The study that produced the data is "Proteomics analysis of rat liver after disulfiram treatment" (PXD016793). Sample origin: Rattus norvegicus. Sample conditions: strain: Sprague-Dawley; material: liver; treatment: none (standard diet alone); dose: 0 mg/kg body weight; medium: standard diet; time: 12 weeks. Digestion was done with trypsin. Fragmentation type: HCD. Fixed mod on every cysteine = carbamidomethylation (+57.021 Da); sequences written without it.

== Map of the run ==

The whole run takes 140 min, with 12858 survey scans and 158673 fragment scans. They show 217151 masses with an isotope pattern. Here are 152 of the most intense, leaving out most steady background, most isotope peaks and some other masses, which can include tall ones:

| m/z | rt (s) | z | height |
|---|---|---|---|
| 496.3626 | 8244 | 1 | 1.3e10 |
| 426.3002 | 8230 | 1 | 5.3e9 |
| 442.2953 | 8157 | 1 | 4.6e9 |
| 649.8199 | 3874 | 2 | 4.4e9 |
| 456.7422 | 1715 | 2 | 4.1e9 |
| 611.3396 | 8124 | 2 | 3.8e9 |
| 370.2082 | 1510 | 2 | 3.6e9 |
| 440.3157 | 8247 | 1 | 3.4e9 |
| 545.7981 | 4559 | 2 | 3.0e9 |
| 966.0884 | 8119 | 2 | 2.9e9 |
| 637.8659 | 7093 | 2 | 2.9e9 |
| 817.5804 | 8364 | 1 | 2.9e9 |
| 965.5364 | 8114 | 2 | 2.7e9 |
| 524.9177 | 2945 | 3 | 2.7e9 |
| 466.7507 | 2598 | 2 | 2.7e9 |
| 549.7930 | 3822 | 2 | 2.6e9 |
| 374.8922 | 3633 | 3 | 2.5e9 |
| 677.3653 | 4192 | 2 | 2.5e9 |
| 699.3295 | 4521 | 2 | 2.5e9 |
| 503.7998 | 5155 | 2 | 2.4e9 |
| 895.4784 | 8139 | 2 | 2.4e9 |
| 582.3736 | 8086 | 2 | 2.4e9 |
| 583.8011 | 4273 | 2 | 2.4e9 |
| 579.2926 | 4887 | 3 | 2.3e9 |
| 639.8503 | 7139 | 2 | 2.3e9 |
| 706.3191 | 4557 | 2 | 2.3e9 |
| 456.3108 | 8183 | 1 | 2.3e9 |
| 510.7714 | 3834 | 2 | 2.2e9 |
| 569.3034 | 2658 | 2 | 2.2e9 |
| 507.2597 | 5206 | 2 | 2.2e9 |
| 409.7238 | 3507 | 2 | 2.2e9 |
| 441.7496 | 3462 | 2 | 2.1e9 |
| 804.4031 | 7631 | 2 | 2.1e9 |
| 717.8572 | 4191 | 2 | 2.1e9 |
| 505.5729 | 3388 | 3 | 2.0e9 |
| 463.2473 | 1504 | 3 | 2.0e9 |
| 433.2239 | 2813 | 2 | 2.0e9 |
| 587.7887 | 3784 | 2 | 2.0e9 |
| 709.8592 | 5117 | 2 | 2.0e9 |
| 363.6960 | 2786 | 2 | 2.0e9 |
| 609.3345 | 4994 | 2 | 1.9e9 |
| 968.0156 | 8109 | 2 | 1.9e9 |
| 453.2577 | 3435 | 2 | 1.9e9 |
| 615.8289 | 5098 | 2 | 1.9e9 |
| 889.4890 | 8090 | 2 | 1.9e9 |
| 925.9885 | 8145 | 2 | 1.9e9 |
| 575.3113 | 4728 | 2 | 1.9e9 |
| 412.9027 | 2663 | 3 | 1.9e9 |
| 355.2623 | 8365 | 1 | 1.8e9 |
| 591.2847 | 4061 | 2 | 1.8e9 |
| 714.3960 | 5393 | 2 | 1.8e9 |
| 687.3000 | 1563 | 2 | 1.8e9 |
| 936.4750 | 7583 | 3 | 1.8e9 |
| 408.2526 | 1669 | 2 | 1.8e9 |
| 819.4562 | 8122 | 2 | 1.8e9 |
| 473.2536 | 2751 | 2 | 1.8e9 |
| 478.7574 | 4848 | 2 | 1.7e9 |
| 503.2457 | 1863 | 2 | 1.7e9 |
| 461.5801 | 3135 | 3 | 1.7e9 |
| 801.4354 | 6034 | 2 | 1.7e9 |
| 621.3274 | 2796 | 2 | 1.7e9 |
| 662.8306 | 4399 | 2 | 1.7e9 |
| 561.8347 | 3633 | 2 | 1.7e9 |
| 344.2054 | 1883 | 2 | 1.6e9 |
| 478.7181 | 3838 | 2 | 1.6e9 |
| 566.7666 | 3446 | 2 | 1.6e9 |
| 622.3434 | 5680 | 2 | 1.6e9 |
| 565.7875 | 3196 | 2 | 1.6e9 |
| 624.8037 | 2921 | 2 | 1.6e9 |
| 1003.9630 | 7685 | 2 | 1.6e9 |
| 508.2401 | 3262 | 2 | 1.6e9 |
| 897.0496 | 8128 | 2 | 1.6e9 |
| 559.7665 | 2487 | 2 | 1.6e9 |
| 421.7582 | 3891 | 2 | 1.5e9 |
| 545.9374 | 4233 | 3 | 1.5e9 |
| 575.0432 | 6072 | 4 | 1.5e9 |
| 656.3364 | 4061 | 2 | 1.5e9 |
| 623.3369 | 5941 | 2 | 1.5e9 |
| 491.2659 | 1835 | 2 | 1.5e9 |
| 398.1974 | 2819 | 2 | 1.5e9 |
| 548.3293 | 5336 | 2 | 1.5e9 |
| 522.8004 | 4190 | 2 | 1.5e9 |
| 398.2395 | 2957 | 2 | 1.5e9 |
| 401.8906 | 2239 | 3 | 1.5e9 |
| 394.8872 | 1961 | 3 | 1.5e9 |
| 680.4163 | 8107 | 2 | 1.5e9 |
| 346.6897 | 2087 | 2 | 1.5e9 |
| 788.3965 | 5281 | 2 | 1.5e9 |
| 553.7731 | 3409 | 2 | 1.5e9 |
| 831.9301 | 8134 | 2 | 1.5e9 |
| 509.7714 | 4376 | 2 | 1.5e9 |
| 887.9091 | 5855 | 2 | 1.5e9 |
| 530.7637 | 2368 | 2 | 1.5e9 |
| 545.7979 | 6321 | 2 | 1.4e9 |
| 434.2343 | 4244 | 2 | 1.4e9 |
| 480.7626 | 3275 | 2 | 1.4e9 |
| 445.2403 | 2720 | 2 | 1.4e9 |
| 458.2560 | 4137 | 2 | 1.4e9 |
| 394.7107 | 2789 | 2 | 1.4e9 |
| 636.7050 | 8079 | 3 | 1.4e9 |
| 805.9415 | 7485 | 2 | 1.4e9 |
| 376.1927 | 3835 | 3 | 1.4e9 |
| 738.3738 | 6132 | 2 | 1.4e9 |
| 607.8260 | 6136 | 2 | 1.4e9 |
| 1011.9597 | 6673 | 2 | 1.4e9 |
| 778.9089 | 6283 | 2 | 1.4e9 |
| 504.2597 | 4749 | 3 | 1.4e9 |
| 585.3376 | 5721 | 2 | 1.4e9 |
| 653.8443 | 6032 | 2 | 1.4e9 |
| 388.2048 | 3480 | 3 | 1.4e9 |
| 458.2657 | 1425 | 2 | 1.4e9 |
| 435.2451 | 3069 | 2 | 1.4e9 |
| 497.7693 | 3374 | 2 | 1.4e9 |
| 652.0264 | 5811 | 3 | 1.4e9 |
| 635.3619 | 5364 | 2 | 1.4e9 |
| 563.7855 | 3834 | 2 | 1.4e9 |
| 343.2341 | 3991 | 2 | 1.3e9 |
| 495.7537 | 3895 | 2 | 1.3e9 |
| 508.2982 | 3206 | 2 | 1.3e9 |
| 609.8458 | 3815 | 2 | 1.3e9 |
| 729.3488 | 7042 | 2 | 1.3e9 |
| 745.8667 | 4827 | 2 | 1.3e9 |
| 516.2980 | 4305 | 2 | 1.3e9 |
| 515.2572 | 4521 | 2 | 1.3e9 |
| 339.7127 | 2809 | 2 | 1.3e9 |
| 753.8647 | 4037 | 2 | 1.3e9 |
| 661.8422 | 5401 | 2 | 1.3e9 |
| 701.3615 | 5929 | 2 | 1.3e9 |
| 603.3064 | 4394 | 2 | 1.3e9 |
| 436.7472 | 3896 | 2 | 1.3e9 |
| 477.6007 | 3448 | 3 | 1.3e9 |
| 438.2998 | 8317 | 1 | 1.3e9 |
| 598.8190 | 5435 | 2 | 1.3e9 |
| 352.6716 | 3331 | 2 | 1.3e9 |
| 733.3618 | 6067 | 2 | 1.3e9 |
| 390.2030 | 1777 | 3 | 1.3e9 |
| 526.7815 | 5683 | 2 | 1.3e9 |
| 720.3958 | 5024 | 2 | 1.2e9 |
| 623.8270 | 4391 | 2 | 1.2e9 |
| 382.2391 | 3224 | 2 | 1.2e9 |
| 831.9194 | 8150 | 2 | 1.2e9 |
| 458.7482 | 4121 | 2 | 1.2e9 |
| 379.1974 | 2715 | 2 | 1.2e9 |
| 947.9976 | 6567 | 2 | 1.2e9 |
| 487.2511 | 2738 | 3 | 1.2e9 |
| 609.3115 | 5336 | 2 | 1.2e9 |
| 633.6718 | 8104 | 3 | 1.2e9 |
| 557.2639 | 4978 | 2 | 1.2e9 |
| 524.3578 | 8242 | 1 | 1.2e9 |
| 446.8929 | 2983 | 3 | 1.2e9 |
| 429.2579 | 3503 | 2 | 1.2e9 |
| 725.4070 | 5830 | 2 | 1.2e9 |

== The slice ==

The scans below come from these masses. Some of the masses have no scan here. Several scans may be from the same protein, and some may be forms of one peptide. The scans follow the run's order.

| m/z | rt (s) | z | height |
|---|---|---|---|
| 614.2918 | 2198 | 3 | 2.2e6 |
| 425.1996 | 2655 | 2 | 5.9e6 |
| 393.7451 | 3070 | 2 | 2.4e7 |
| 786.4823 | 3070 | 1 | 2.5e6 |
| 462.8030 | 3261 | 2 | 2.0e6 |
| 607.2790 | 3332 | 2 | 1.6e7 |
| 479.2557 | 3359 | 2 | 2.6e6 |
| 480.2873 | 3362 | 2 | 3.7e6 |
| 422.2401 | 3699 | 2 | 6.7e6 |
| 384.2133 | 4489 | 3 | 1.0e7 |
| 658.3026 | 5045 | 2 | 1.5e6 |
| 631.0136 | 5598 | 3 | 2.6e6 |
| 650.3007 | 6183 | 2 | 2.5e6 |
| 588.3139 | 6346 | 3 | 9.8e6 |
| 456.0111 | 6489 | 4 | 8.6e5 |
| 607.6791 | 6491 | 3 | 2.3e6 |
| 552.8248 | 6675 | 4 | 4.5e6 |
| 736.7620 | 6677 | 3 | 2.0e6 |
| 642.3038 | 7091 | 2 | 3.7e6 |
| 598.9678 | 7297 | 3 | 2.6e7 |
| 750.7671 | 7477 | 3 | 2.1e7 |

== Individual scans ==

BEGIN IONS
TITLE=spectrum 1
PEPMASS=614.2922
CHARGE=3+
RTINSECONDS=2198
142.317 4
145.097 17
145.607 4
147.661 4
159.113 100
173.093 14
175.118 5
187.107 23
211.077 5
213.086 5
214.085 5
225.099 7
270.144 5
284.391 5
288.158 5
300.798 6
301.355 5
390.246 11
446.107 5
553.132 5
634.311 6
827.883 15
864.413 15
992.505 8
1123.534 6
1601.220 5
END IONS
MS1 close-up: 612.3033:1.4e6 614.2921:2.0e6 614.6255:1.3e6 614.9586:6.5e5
Peaks accounted for:
145.097 → int(TA-CO)
159.113 → a2
173.093 → int(TA)
175.118 → y1
187.107 → b2
270.144 → b3-H2O
288.158 → b3
390.246 → y3
634.311 → y5
827.883 → y14^2+
864.413 → y7
992.505 → y8
1123.534 → y9
Proposed peptide: SVTAEETMKTEEDKSR
Reliability: firm

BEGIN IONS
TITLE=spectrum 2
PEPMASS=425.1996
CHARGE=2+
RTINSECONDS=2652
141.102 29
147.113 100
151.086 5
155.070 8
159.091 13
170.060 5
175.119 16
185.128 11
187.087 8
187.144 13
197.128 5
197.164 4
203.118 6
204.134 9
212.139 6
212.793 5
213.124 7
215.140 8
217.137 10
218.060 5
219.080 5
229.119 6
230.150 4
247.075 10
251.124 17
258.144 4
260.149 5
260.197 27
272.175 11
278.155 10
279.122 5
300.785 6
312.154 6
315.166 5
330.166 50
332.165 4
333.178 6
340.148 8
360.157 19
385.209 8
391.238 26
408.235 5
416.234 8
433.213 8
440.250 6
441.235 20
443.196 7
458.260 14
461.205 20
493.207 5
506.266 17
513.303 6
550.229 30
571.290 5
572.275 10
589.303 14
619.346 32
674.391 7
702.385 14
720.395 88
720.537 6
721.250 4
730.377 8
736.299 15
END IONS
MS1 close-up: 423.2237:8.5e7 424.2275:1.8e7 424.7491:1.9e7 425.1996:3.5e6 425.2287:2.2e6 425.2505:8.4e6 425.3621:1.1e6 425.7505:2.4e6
Peaks accounted for:
147.113 → y1
159.091 → imm(W)
204.134 → y2
272.175 → a2
315.166 → y3-H2O
333.178 → y3
493.207 → y4
550.229 → y5
Proposed peptide: LWGCEGK
Reliability: firm

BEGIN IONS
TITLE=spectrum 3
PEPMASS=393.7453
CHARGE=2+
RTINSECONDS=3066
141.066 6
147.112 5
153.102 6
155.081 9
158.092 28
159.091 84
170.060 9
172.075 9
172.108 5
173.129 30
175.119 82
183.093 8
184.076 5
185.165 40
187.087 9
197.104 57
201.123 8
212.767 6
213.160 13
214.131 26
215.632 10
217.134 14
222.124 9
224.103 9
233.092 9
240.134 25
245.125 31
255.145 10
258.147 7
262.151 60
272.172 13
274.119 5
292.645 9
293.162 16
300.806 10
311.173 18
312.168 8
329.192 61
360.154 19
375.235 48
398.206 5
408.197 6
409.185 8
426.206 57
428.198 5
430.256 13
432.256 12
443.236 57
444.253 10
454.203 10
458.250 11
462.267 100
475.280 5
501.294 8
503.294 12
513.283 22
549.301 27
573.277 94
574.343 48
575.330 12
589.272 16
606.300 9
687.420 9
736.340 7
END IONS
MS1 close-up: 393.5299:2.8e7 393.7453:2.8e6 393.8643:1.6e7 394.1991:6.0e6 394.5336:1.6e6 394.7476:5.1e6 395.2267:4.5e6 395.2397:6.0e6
Peaks accounted for:
158.092 → y1-NH3
175.119 → y1
185.165 → a2
213.160 → b2
375.235 → y3
432.256 → y4
503.294 → y5
687.420 → y7
Proposed peptide: VLAAGSLR
Reliability: good
Another precursor seems to contribute: GRPFDYNGPR (3+), giving b2 214.131, y2 272.172, y3 329.192, y4 443.236, b4 458.250, b5 573.277, y5 606.300, b6 736.340

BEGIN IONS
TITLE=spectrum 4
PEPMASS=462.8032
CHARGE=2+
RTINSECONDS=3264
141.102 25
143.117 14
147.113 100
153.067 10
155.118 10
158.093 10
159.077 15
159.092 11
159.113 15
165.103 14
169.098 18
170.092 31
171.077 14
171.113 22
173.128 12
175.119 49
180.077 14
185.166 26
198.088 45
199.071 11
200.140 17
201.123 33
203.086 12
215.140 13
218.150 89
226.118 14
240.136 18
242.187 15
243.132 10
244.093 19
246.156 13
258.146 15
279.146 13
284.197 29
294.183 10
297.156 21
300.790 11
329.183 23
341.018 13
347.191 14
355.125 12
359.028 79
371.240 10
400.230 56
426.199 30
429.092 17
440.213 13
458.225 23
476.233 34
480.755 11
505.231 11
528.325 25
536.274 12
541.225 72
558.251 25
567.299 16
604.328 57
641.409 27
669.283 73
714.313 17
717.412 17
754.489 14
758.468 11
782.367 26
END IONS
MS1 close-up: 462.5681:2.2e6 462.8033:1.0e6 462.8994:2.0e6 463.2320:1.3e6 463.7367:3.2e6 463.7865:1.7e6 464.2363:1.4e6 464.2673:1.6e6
Peaks accounted for:
143.117 → a2
158.093 → y1-NH3
171.113 → b2
175.119 → y1
246.156 → y2
284.197 → b3
400.230 → y4
528.325 → y5
641.409 → y6
754.489 → y7
Proposed peptide: GLLLKPGAR
Reliability: firm

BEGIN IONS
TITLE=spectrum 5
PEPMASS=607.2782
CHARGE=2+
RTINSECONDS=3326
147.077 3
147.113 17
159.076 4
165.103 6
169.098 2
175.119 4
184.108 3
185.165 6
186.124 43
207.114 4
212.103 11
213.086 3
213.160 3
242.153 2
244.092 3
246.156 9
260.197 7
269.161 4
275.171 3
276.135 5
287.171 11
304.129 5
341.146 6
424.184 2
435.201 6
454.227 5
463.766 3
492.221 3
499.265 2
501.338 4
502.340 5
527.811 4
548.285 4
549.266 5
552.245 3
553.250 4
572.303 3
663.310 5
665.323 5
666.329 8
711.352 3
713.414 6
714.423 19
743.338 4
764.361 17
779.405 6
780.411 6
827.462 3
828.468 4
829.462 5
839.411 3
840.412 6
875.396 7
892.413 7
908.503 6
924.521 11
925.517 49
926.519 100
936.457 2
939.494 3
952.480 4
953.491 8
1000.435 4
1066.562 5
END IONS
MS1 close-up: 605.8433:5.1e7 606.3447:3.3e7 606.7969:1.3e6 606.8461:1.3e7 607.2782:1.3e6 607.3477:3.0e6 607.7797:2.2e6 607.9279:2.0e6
Peaks accounted for:
147.077 → a2
147.113 → y1
275.171 → y2
304.129 → b3-H2O
435.201 → y3
548.285 → y4
663.310 → y5
764.361 → y6
875.396 → y7-NH3
892.413 → y7
Proposed peptide: SSFQTDLCQK
Reliability: good
Another precursor seems to contribute: TGKPNPDQLLK (2+), giving b2 159.076, y2 260.197, b3 287.171, y4 501.338, y6 713.414, y7 827.462

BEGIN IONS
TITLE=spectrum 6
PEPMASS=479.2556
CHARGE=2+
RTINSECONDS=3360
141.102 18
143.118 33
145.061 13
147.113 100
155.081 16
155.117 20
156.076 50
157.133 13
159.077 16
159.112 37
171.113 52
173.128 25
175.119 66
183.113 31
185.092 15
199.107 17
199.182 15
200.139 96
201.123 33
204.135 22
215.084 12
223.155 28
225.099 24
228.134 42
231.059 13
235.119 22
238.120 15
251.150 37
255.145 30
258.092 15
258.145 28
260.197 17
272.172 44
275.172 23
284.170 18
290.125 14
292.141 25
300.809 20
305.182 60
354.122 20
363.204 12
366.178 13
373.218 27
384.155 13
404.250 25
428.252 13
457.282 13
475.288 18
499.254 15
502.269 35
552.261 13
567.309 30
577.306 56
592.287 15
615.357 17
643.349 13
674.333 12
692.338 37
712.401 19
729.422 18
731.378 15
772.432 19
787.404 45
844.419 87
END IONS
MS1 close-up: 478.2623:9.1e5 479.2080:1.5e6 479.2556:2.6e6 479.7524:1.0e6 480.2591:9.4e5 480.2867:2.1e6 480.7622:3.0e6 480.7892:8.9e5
Peaks accounted for:
143.118 → a2
147.113 → y1
171.113 → b2
200.139 → a3
204.135 → y2
228.134 → b3
258.145 → int(VTG)
305.182 → y3
384.155 → int(GYY)
404.250 → y4
567.309 → y5
787.404 → y7
844.419 → y8
Proposed peptide: LGGYYVTGK
Reliability: firm

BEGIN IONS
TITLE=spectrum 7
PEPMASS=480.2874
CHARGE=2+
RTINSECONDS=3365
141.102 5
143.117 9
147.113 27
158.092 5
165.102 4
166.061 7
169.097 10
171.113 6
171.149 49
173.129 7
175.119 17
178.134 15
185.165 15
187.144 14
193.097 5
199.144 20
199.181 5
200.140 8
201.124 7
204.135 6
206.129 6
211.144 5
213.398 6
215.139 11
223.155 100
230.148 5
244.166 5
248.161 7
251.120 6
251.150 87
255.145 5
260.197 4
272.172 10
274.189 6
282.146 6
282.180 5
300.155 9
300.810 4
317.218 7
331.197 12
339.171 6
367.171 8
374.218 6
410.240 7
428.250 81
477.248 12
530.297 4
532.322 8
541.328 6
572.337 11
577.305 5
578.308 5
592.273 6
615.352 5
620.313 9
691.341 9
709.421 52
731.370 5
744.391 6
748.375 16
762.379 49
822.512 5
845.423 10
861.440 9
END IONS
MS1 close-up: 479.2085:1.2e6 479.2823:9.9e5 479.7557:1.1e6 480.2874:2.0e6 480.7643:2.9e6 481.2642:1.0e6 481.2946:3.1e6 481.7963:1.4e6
Peaks accounted for:
141.102 → int(PA-CO)
147.113 → y1
169.097 → int(PA)
211.144 → int(LP)
223.155 → a2
251.150 → b2
282.146 → int(PPS)
282.180 → int(LPA)
331.197 → y3
410.240 → y4-H2O
428.250 → y4
532.322 → b5
541.328 → y5
709.421 → y7
822.512 → y8
Proposed peptide: HLPALPPSK
Reliability: firm
Another precursor seems to contribute: VVAVDCGIK (2+), giving b2 199.144, y2 260.197, y3 317.218, y4 477.248, y5 592.273, y6 691.341, y7 762.379

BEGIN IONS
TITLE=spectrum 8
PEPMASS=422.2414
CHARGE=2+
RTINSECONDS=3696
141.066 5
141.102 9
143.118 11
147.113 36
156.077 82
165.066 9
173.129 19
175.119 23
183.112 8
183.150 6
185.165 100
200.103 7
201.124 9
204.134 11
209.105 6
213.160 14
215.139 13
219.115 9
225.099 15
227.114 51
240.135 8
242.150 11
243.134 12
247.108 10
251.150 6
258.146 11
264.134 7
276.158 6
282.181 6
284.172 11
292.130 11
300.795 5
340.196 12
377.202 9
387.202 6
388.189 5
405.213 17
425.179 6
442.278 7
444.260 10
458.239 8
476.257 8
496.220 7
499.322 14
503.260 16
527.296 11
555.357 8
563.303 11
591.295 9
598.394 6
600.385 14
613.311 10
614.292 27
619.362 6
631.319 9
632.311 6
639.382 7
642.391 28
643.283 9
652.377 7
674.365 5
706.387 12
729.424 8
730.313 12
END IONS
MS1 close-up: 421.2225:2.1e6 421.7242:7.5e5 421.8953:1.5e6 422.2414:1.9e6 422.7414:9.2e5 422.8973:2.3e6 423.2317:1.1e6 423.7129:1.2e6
Peaks accounted for: none
Proposed peptide: no reliable match

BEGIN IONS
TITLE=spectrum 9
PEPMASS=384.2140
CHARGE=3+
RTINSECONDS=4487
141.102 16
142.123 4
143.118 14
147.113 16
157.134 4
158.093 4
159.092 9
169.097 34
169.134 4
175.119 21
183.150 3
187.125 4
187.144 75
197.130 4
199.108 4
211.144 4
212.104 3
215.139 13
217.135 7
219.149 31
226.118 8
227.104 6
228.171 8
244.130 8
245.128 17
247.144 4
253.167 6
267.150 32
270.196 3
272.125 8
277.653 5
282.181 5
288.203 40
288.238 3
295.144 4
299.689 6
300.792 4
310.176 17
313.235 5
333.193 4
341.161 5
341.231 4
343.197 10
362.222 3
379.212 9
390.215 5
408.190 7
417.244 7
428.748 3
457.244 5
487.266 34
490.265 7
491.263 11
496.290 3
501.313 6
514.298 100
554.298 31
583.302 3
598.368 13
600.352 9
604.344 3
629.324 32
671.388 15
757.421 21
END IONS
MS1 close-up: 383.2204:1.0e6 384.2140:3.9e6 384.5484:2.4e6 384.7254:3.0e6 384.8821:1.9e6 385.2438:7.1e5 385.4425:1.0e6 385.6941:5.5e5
Peaks accounted for:
158.093 → y1-NH3
175.119 → y1
267.150 → a2
288.203 → y2
295.144 → b2
343.197 → int(VKD)
379.212 → y6^2+
417.244 → y3
428.748 → y7^2+
490.265 → int(FVKD)
496.290 → y4-H2O
514.298 → y4
629.324 → y5
757.421 → y6
Proposed peptide: FFVKDPEIR
Reliability: firm

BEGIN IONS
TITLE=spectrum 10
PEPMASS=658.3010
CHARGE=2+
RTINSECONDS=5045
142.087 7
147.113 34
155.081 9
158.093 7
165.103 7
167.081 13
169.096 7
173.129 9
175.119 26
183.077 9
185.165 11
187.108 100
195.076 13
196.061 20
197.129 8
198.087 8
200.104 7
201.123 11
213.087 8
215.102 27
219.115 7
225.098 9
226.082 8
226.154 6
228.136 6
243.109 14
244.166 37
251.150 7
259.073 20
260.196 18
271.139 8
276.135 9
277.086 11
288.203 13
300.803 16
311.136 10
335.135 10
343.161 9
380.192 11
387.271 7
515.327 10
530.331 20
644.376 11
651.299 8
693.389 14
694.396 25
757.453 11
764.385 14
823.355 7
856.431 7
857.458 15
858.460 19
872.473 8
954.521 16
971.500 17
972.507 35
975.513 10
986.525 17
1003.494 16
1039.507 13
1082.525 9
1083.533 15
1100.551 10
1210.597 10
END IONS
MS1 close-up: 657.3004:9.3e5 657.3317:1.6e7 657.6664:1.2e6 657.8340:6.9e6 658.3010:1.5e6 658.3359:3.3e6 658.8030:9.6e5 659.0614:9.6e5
Peaks accounted for:
147.113 → y1
213.087 → b2-CH4SO
259.073 → b2-H2O
260.196 → y2
277.086 → b2
651.299 → y5
764.385 → y6
975.513 → y8-CH4SO
1039.507 → y8
Proposed peptide: EM(ox)FQIM(ox)DEIK
Reliability: good

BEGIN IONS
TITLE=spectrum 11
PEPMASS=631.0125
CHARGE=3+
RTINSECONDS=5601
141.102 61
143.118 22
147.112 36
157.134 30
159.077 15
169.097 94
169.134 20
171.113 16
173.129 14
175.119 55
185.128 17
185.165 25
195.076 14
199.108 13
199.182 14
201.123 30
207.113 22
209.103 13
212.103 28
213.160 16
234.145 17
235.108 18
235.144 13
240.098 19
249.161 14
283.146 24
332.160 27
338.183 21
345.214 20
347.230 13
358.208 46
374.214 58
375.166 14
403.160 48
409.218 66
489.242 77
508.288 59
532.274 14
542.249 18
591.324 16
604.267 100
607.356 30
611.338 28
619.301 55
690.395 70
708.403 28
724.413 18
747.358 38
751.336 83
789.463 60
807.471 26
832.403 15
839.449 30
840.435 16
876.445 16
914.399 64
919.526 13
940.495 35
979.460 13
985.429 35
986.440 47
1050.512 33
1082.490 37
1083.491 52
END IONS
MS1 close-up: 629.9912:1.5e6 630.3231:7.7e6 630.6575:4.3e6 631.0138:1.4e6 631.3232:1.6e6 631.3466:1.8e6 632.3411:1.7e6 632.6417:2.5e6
Peaks accounted for:
147.112 → y1
171.113 → b3-NH3^2+
234.145 → y2
347.230 → y3
611.338 → y5
724.413 → y6
839.449 → y7
940.495 → y8
Proposed peptide: KTKPVSFYTDITYLSK
Reliability: good

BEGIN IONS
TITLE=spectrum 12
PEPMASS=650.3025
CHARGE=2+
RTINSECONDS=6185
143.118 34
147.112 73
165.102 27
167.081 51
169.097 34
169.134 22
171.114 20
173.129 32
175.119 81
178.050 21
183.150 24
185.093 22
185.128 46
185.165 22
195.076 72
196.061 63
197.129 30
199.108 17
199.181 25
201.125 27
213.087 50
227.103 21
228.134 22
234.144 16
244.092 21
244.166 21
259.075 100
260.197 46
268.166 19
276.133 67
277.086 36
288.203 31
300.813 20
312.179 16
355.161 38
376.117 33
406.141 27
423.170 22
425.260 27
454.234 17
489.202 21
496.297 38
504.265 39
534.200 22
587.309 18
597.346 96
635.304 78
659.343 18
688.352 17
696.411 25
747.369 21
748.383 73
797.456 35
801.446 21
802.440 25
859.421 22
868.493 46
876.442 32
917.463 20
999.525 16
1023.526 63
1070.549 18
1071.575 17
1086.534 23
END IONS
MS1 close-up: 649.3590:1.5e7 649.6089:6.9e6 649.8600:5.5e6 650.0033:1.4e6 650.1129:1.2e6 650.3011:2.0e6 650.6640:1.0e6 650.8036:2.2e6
Compared with scan 10, the neutral mass is about 16.00 Da lighter. Recurring here: scan 10's b2, y1 and y2. Shifted by that mass: that scan's y5 to 635.304, y6 to 748.383, y8 to 1023.526.
Peaks accounted for:
147.112 → y1
213.087 → b2-CH4SO
259.075 → b2-H2O
260.197 → y2
277.086 → b2
376.117 → int(MDE)
406.141 → b3-H2O
423.170 → int(M(ox)FQ)
489.202 → int(IMDE)
504.265 → y4
534.200 → b4-H2O
635.304 → y5
748.383 → y6
859.421 → y7-NH3
876.442 → y7
1023.526 → y8
Proposed peptide: EM(ox)FQIMDEIK
Reliability: firm

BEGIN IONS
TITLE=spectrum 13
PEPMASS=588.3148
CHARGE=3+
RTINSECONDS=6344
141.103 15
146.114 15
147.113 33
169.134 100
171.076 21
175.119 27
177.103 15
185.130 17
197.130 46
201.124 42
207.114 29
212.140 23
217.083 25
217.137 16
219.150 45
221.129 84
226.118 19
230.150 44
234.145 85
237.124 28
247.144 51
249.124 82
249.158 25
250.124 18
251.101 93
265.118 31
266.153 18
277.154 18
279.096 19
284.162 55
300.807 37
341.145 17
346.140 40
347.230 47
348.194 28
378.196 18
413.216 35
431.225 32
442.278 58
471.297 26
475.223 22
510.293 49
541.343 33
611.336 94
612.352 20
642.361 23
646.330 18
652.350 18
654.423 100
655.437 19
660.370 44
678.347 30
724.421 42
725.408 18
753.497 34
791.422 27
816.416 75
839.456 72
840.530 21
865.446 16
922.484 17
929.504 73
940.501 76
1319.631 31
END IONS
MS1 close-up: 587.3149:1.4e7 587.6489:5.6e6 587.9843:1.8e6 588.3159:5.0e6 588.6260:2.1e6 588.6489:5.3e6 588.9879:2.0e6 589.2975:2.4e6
Against scan 11, the neutral mass is about 128.09 Da lighter. The peaks in common include scan 11's y1, y2, y3, y5, y6, y7 and y8.
Peaks accounted for:
147.113 → y1
212.140 → b2-H2O
230.150 → b2
234.145 → y2
266.153 → int(PVS-H2O)
284.162 → int(PVS)
347.230 → y3
510.293 → y4
611.336 → y5
642.361 → b6-H2O
660.370 → b6
724.421 → y6
839.456 → y7
922.484 → y8-H2O
940.501 → y8
Proposed peptide: TKPVSFYTDITYLSK
Reliability: firm
Another precursor seems to contribute: GDYSVLVPGLR (2+), giving y1 175.119, y4 442.278, y5 541.343, y7 753.497, y8 840.530

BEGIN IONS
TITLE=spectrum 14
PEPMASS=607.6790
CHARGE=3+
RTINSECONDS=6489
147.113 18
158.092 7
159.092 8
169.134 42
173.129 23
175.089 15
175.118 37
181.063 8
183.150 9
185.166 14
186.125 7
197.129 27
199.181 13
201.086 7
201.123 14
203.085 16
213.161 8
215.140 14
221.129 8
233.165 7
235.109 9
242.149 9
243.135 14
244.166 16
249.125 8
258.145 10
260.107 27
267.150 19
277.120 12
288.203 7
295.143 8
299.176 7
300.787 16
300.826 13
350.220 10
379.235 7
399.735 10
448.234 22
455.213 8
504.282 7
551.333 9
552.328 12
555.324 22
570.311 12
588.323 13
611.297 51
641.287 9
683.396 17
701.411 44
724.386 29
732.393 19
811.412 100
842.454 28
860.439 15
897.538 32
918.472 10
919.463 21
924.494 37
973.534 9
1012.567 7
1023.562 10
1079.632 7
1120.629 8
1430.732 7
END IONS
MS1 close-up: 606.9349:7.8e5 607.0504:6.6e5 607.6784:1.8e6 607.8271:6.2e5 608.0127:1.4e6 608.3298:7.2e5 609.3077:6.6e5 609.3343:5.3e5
Peaks accounted for:
158.092 → y1-NH3
169.134 → int(PV-CO)
173.129 → int(IS-CO)
175.118 → y1
185.166 → a2
197.129 → int(PV)
201.123 → int(IS)
213.161 → b2
215.140 → int(TL)
288.203 → y2
350.220 → b3
399.735 → b7^2+
448.234 → y3
570.311 → b5-H2O
588.323 → b5
611.297 → y4
683.396 → b6-H2O
701.411 → b6
724.386 → y5
811.412 → y6
897.538 → b8
924.494 → y7
1023.562 → y8
1079.632 → b10-H2O
1120.629 → y9
Proposed peptide: VIHHTLPVISLYCLR
Reliability: firm

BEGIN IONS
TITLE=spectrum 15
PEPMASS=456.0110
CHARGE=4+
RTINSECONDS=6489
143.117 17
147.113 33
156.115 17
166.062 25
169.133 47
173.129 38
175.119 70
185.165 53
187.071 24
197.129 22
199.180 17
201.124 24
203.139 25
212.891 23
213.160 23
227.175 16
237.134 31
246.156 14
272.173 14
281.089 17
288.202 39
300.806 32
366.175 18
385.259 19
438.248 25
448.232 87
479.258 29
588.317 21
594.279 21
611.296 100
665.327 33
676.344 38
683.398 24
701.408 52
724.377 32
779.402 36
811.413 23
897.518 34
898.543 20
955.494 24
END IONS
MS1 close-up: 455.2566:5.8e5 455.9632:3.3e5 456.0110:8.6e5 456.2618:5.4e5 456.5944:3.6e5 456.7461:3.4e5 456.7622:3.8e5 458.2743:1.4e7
Same neutral mass as scan 14, in a different charge state and at about the same time. The peaks in common include that scan's b6, b8, y1, y2, y3, y4, y5 and y6.
Peaks accounted for:
169.133 → int(PV-CO)
173.129 → int(IS-CO)
175.119 → y1
185.165 → a2
197.129 → int(PV)
201.124 → int(IS)
213.160 → b2
288.202 → y2
448.232 → y3
588.317 → b5
594.279 → y4-NH3
611.296 → y4
683.398 → b6-H2O
701.408 → b6
724.377 → y5
811.413 → y6
897.518 → b8
Proposed peptide: VIHHTLPVISLYCLR
Reliability: firm

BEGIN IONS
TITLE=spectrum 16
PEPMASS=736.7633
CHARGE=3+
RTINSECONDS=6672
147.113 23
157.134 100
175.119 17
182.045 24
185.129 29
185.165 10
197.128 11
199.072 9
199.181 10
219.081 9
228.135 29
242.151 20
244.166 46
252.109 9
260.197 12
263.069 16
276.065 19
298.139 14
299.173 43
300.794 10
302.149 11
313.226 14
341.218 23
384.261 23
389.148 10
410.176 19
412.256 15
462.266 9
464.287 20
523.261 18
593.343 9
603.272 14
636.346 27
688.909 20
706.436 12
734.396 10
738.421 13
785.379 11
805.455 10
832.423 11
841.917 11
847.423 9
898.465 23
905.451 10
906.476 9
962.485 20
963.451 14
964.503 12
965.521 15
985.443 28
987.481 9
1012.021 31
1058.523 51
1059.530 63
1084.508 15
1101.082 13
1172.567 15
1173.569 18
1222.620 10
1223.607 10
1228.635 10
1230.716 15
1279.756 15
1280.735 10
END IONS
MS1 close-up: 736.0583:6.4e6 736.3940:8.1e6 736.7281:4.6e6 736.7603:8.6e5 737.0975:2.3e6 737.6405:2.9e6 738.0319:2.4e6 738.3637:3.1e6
Peaks accounted for:
147.113 → y1
244.166 → y2
410.176 → b4
523.261 → b5
636.346 → b6
688.909 → y13^2+
1279.756 → y12
Proposed peptide: GSHQLLVPPPEALSKPLSIPK
Reliability: good

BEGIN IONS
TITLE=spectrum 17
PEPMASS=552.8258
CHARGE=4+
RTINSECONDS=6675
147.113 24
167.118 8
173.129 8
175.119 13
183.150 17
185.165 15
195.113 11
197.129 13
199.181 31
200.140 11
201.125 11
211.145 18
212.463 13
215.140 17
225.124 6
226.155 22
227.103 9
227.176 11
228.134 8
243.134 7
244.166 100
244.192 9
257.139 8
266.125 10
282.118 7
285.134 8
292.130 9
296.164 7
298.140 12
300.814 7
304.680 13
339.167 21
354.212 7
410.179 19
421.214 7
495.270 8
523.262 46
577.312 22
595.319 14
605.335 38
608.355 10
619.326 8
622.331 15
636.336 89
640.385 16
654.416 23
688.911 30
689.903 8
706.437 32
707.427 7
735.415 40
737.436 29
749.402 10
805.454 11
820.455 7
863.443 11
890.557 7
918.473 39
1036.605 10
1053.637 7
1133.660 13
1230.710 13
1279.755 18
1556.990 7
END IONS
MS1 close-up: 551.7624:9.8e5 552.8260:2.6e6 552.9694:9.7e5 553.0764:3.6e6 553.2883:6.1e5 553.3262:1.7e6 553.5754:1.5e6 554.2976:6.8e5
Same neutral mass as scan 16, at another charge and at about the same time. Shared peaks include scan 16's b4, b5, b6, y1, y2, y12 and y13^2+.
Peaks accounted for:
147.113 → y1
167.118 → int(PP-CO)
173.129 → int(LS-CO)
183.150 → int(PL-CO)
195.113 → int(PP)
197.129 → int(VP)
199.181 → int(LL-CO)
201.125 → int(LS)
211.145 → int(PL)
226.155 → y2-H2O
227.103 → int(PE)
227.176 → int(LL)
244.166 → y2
266.125 → int(HQ)
282.118 → b3
298.140 → int(PEA)
410.179 → b4
495.270 → a5
523.262 → b5
608.355 → a6
619.326 → b6-NH3
636.336 → b6
640.385 → y12^2+
654.416 → y6
688.911 → y13^2+
735.415 → b7
737.436 → y14^2+
1279.755 → y12
Proposed peptide: GSHQLLVPPPEALSKPLSIPK
Reliability: firm

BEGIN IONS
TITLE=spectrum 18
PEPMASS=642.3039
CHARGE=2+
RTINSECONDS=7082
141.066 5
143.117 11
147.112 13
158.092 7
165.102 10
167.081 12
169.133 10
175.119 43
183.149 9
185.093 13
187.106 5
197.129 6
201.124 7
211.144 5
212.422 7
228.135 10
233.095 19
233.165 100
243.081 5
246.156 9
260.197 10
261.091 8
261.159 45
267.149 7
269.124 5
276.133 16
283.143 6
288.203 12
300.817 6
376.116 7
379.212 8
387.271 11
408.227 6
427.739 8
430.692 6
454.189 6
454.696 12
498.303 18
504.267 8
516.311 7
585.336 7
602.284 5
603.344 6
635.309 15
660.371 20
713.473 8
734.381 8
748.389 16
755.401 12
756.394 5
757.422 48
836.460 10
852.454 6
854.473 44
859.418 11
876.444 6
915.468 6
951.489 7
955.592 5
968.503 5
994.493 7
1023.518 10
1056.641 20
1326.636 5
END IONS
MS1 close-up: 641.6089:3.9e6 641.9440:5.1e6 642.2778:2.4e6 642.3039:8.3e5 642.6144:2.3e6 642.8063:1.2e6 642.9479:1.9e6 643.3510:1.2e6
Against scan 12, this peptide measures about 16.00 Da lighter. The peaks in common include scan 12's y1, y2, y4, y5, y6, y7 and y8. Moved by the same mass: that scan's b2 to 261.091.
Peaks accounted for:
147.112 → y1
233.095 → a2
243.081 → b2-H2O
260.197 → y2
261.091 → b2
504.267 → y4
635.309 → y5
748.389 → y6
859.418 → y7-NH3
876.444 → y7
1023.518 → y8
Proposed peptide: EMFQIMDEIK
Reliability: good

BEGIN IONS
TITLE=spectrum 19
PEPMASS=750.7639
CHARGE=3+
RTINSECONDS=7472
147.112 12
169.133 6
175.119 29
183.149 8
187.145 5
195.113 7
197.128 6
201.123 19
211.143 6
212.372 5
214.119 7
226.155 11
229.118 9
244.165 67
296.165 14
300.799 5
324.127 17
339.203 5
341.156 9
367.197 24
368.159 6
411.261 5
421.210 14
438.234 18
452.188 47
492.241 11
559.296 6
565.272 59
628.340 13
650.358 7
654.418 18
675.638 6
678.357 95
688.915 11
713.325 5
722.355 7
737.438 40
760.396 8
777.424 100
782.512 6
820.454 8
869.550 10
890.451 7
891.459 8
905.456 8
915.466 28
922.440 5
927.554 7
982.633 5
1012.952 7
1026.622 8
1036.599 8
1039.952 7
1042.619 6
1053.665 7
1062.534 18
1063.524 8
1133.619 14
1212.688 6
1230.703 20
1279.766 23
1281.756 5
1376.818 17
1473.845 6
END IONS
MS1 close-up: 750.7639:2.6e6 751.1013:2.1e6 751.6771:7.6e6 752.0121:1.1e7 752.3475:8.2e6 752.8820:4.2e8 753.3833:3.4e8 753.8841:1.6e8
Relative to scan 17, the neutral mass is about 42.00 Da heavier. The peaks in common include scan 17's y1, y2, y6, y12, y13^2+ and y14^2+. Moved by the same mass: scan 17's b7 to 777.424.
Peaks accounted for:
147.112 → y1
169.133 → int(VP-CO)
183.149 → int(PL-CO)
195.113 → int(PP)
197.128 → int(VP)
201.123 → int(LS)
211.143 → int(PL)
226.155 → y2-H2O
244.165 → y2
324.127 → b3
411.261 → int(PLSI)
421.210 → int(PPPE)
452.188 → b4
492.241 → int(PPPEA)
565.272 → b5
650.358 → a6
654.418 → y6
678.357 → b6
688.915 → y13^2+
737.438 → y14^2+
760.396 → b7-NH3
777.424 → b7
782.512 → y7
869.550 → y8
982.633 → y9
1053.665 → y10
1279.766 → y12
1376.818 → y13
Proposed peptide: (ac)-GSHQLLVPPPEALSKPLSIPK
Reliability: firm

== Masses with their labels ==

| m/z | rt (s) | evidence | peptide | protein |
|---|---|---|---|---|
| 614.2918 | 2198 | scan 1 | SVTAEETMKTEEDKSR | a variant or close relative of Slco2a1 |
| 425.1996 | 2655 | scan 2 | LWGCEGK | Agxt |
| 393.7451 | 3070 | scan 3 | VLAAGSLR | Agxt |
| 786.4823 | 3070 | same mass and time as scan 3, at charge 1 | VLAAGSLR | Agxt |
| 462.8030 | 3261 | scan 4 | GLLLKPGAR | Slco2a1 |
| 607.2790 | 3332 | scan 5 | SSFQTDLCQK | Slco2a1 |
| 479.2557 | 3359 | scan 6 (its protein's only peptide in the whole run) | LGGYYVTGK | Coa7 (rests on one peptide) |
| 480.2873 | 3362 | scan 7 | HLPALPPSK | a variant or close relative of Slco2a1 |
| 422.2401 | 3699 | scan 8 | unassigned | - |
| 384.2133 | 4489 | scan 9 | FFVKDPEIR | Agxt |
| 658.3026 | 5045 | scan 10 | EM(ox)FQIM(ox)DEIK | Agxt |
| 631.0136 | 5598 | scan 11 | KTKPVSFYTDITYLSK | Agxt |
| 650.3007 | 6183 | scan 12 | EM(ox)FQIMDEIK | Agxt |
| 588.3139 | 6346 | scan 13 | TKPVSFYTDITYLSK | Agxt |
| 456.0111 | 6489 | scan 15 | VIHHTLPVISLYCLR | Agxt |
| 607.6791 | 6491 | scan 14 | VIHHTLPVISLYCLR | Agxt |
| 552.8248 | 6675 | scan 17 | GSHQLLVPPPEALSKPLSIPK | Agxt |
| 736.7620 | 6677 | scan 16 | GSHQLLVPPPEALSKPLSIPK | Agxt |
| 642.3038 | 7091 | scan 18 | EMFQIMDEIK | Agxt |
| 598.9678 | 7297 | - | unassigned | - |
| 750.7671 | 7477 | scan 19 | (ac)-GSHQLLVPPPEALSKPLSIPK | Agxt |

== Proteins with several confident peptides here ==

- Scans 1, 4, 5 and 7: 4 peptides of Solute carrier organic anion transporter family member 2A1 (Slco2a1, Q00910) or of its close relatives.
- Scans 2, 3, 9, 10, 11, 12, 13, 14, 15, 16, 17, 18 and 19: 8 peptides of Alanine--glyoxylate aminotransferase (Agxt, P09139). These scans cover residues 24-44, 59-66, 74-83, 256-278, 281-295 and 331-339 of its 414 residues.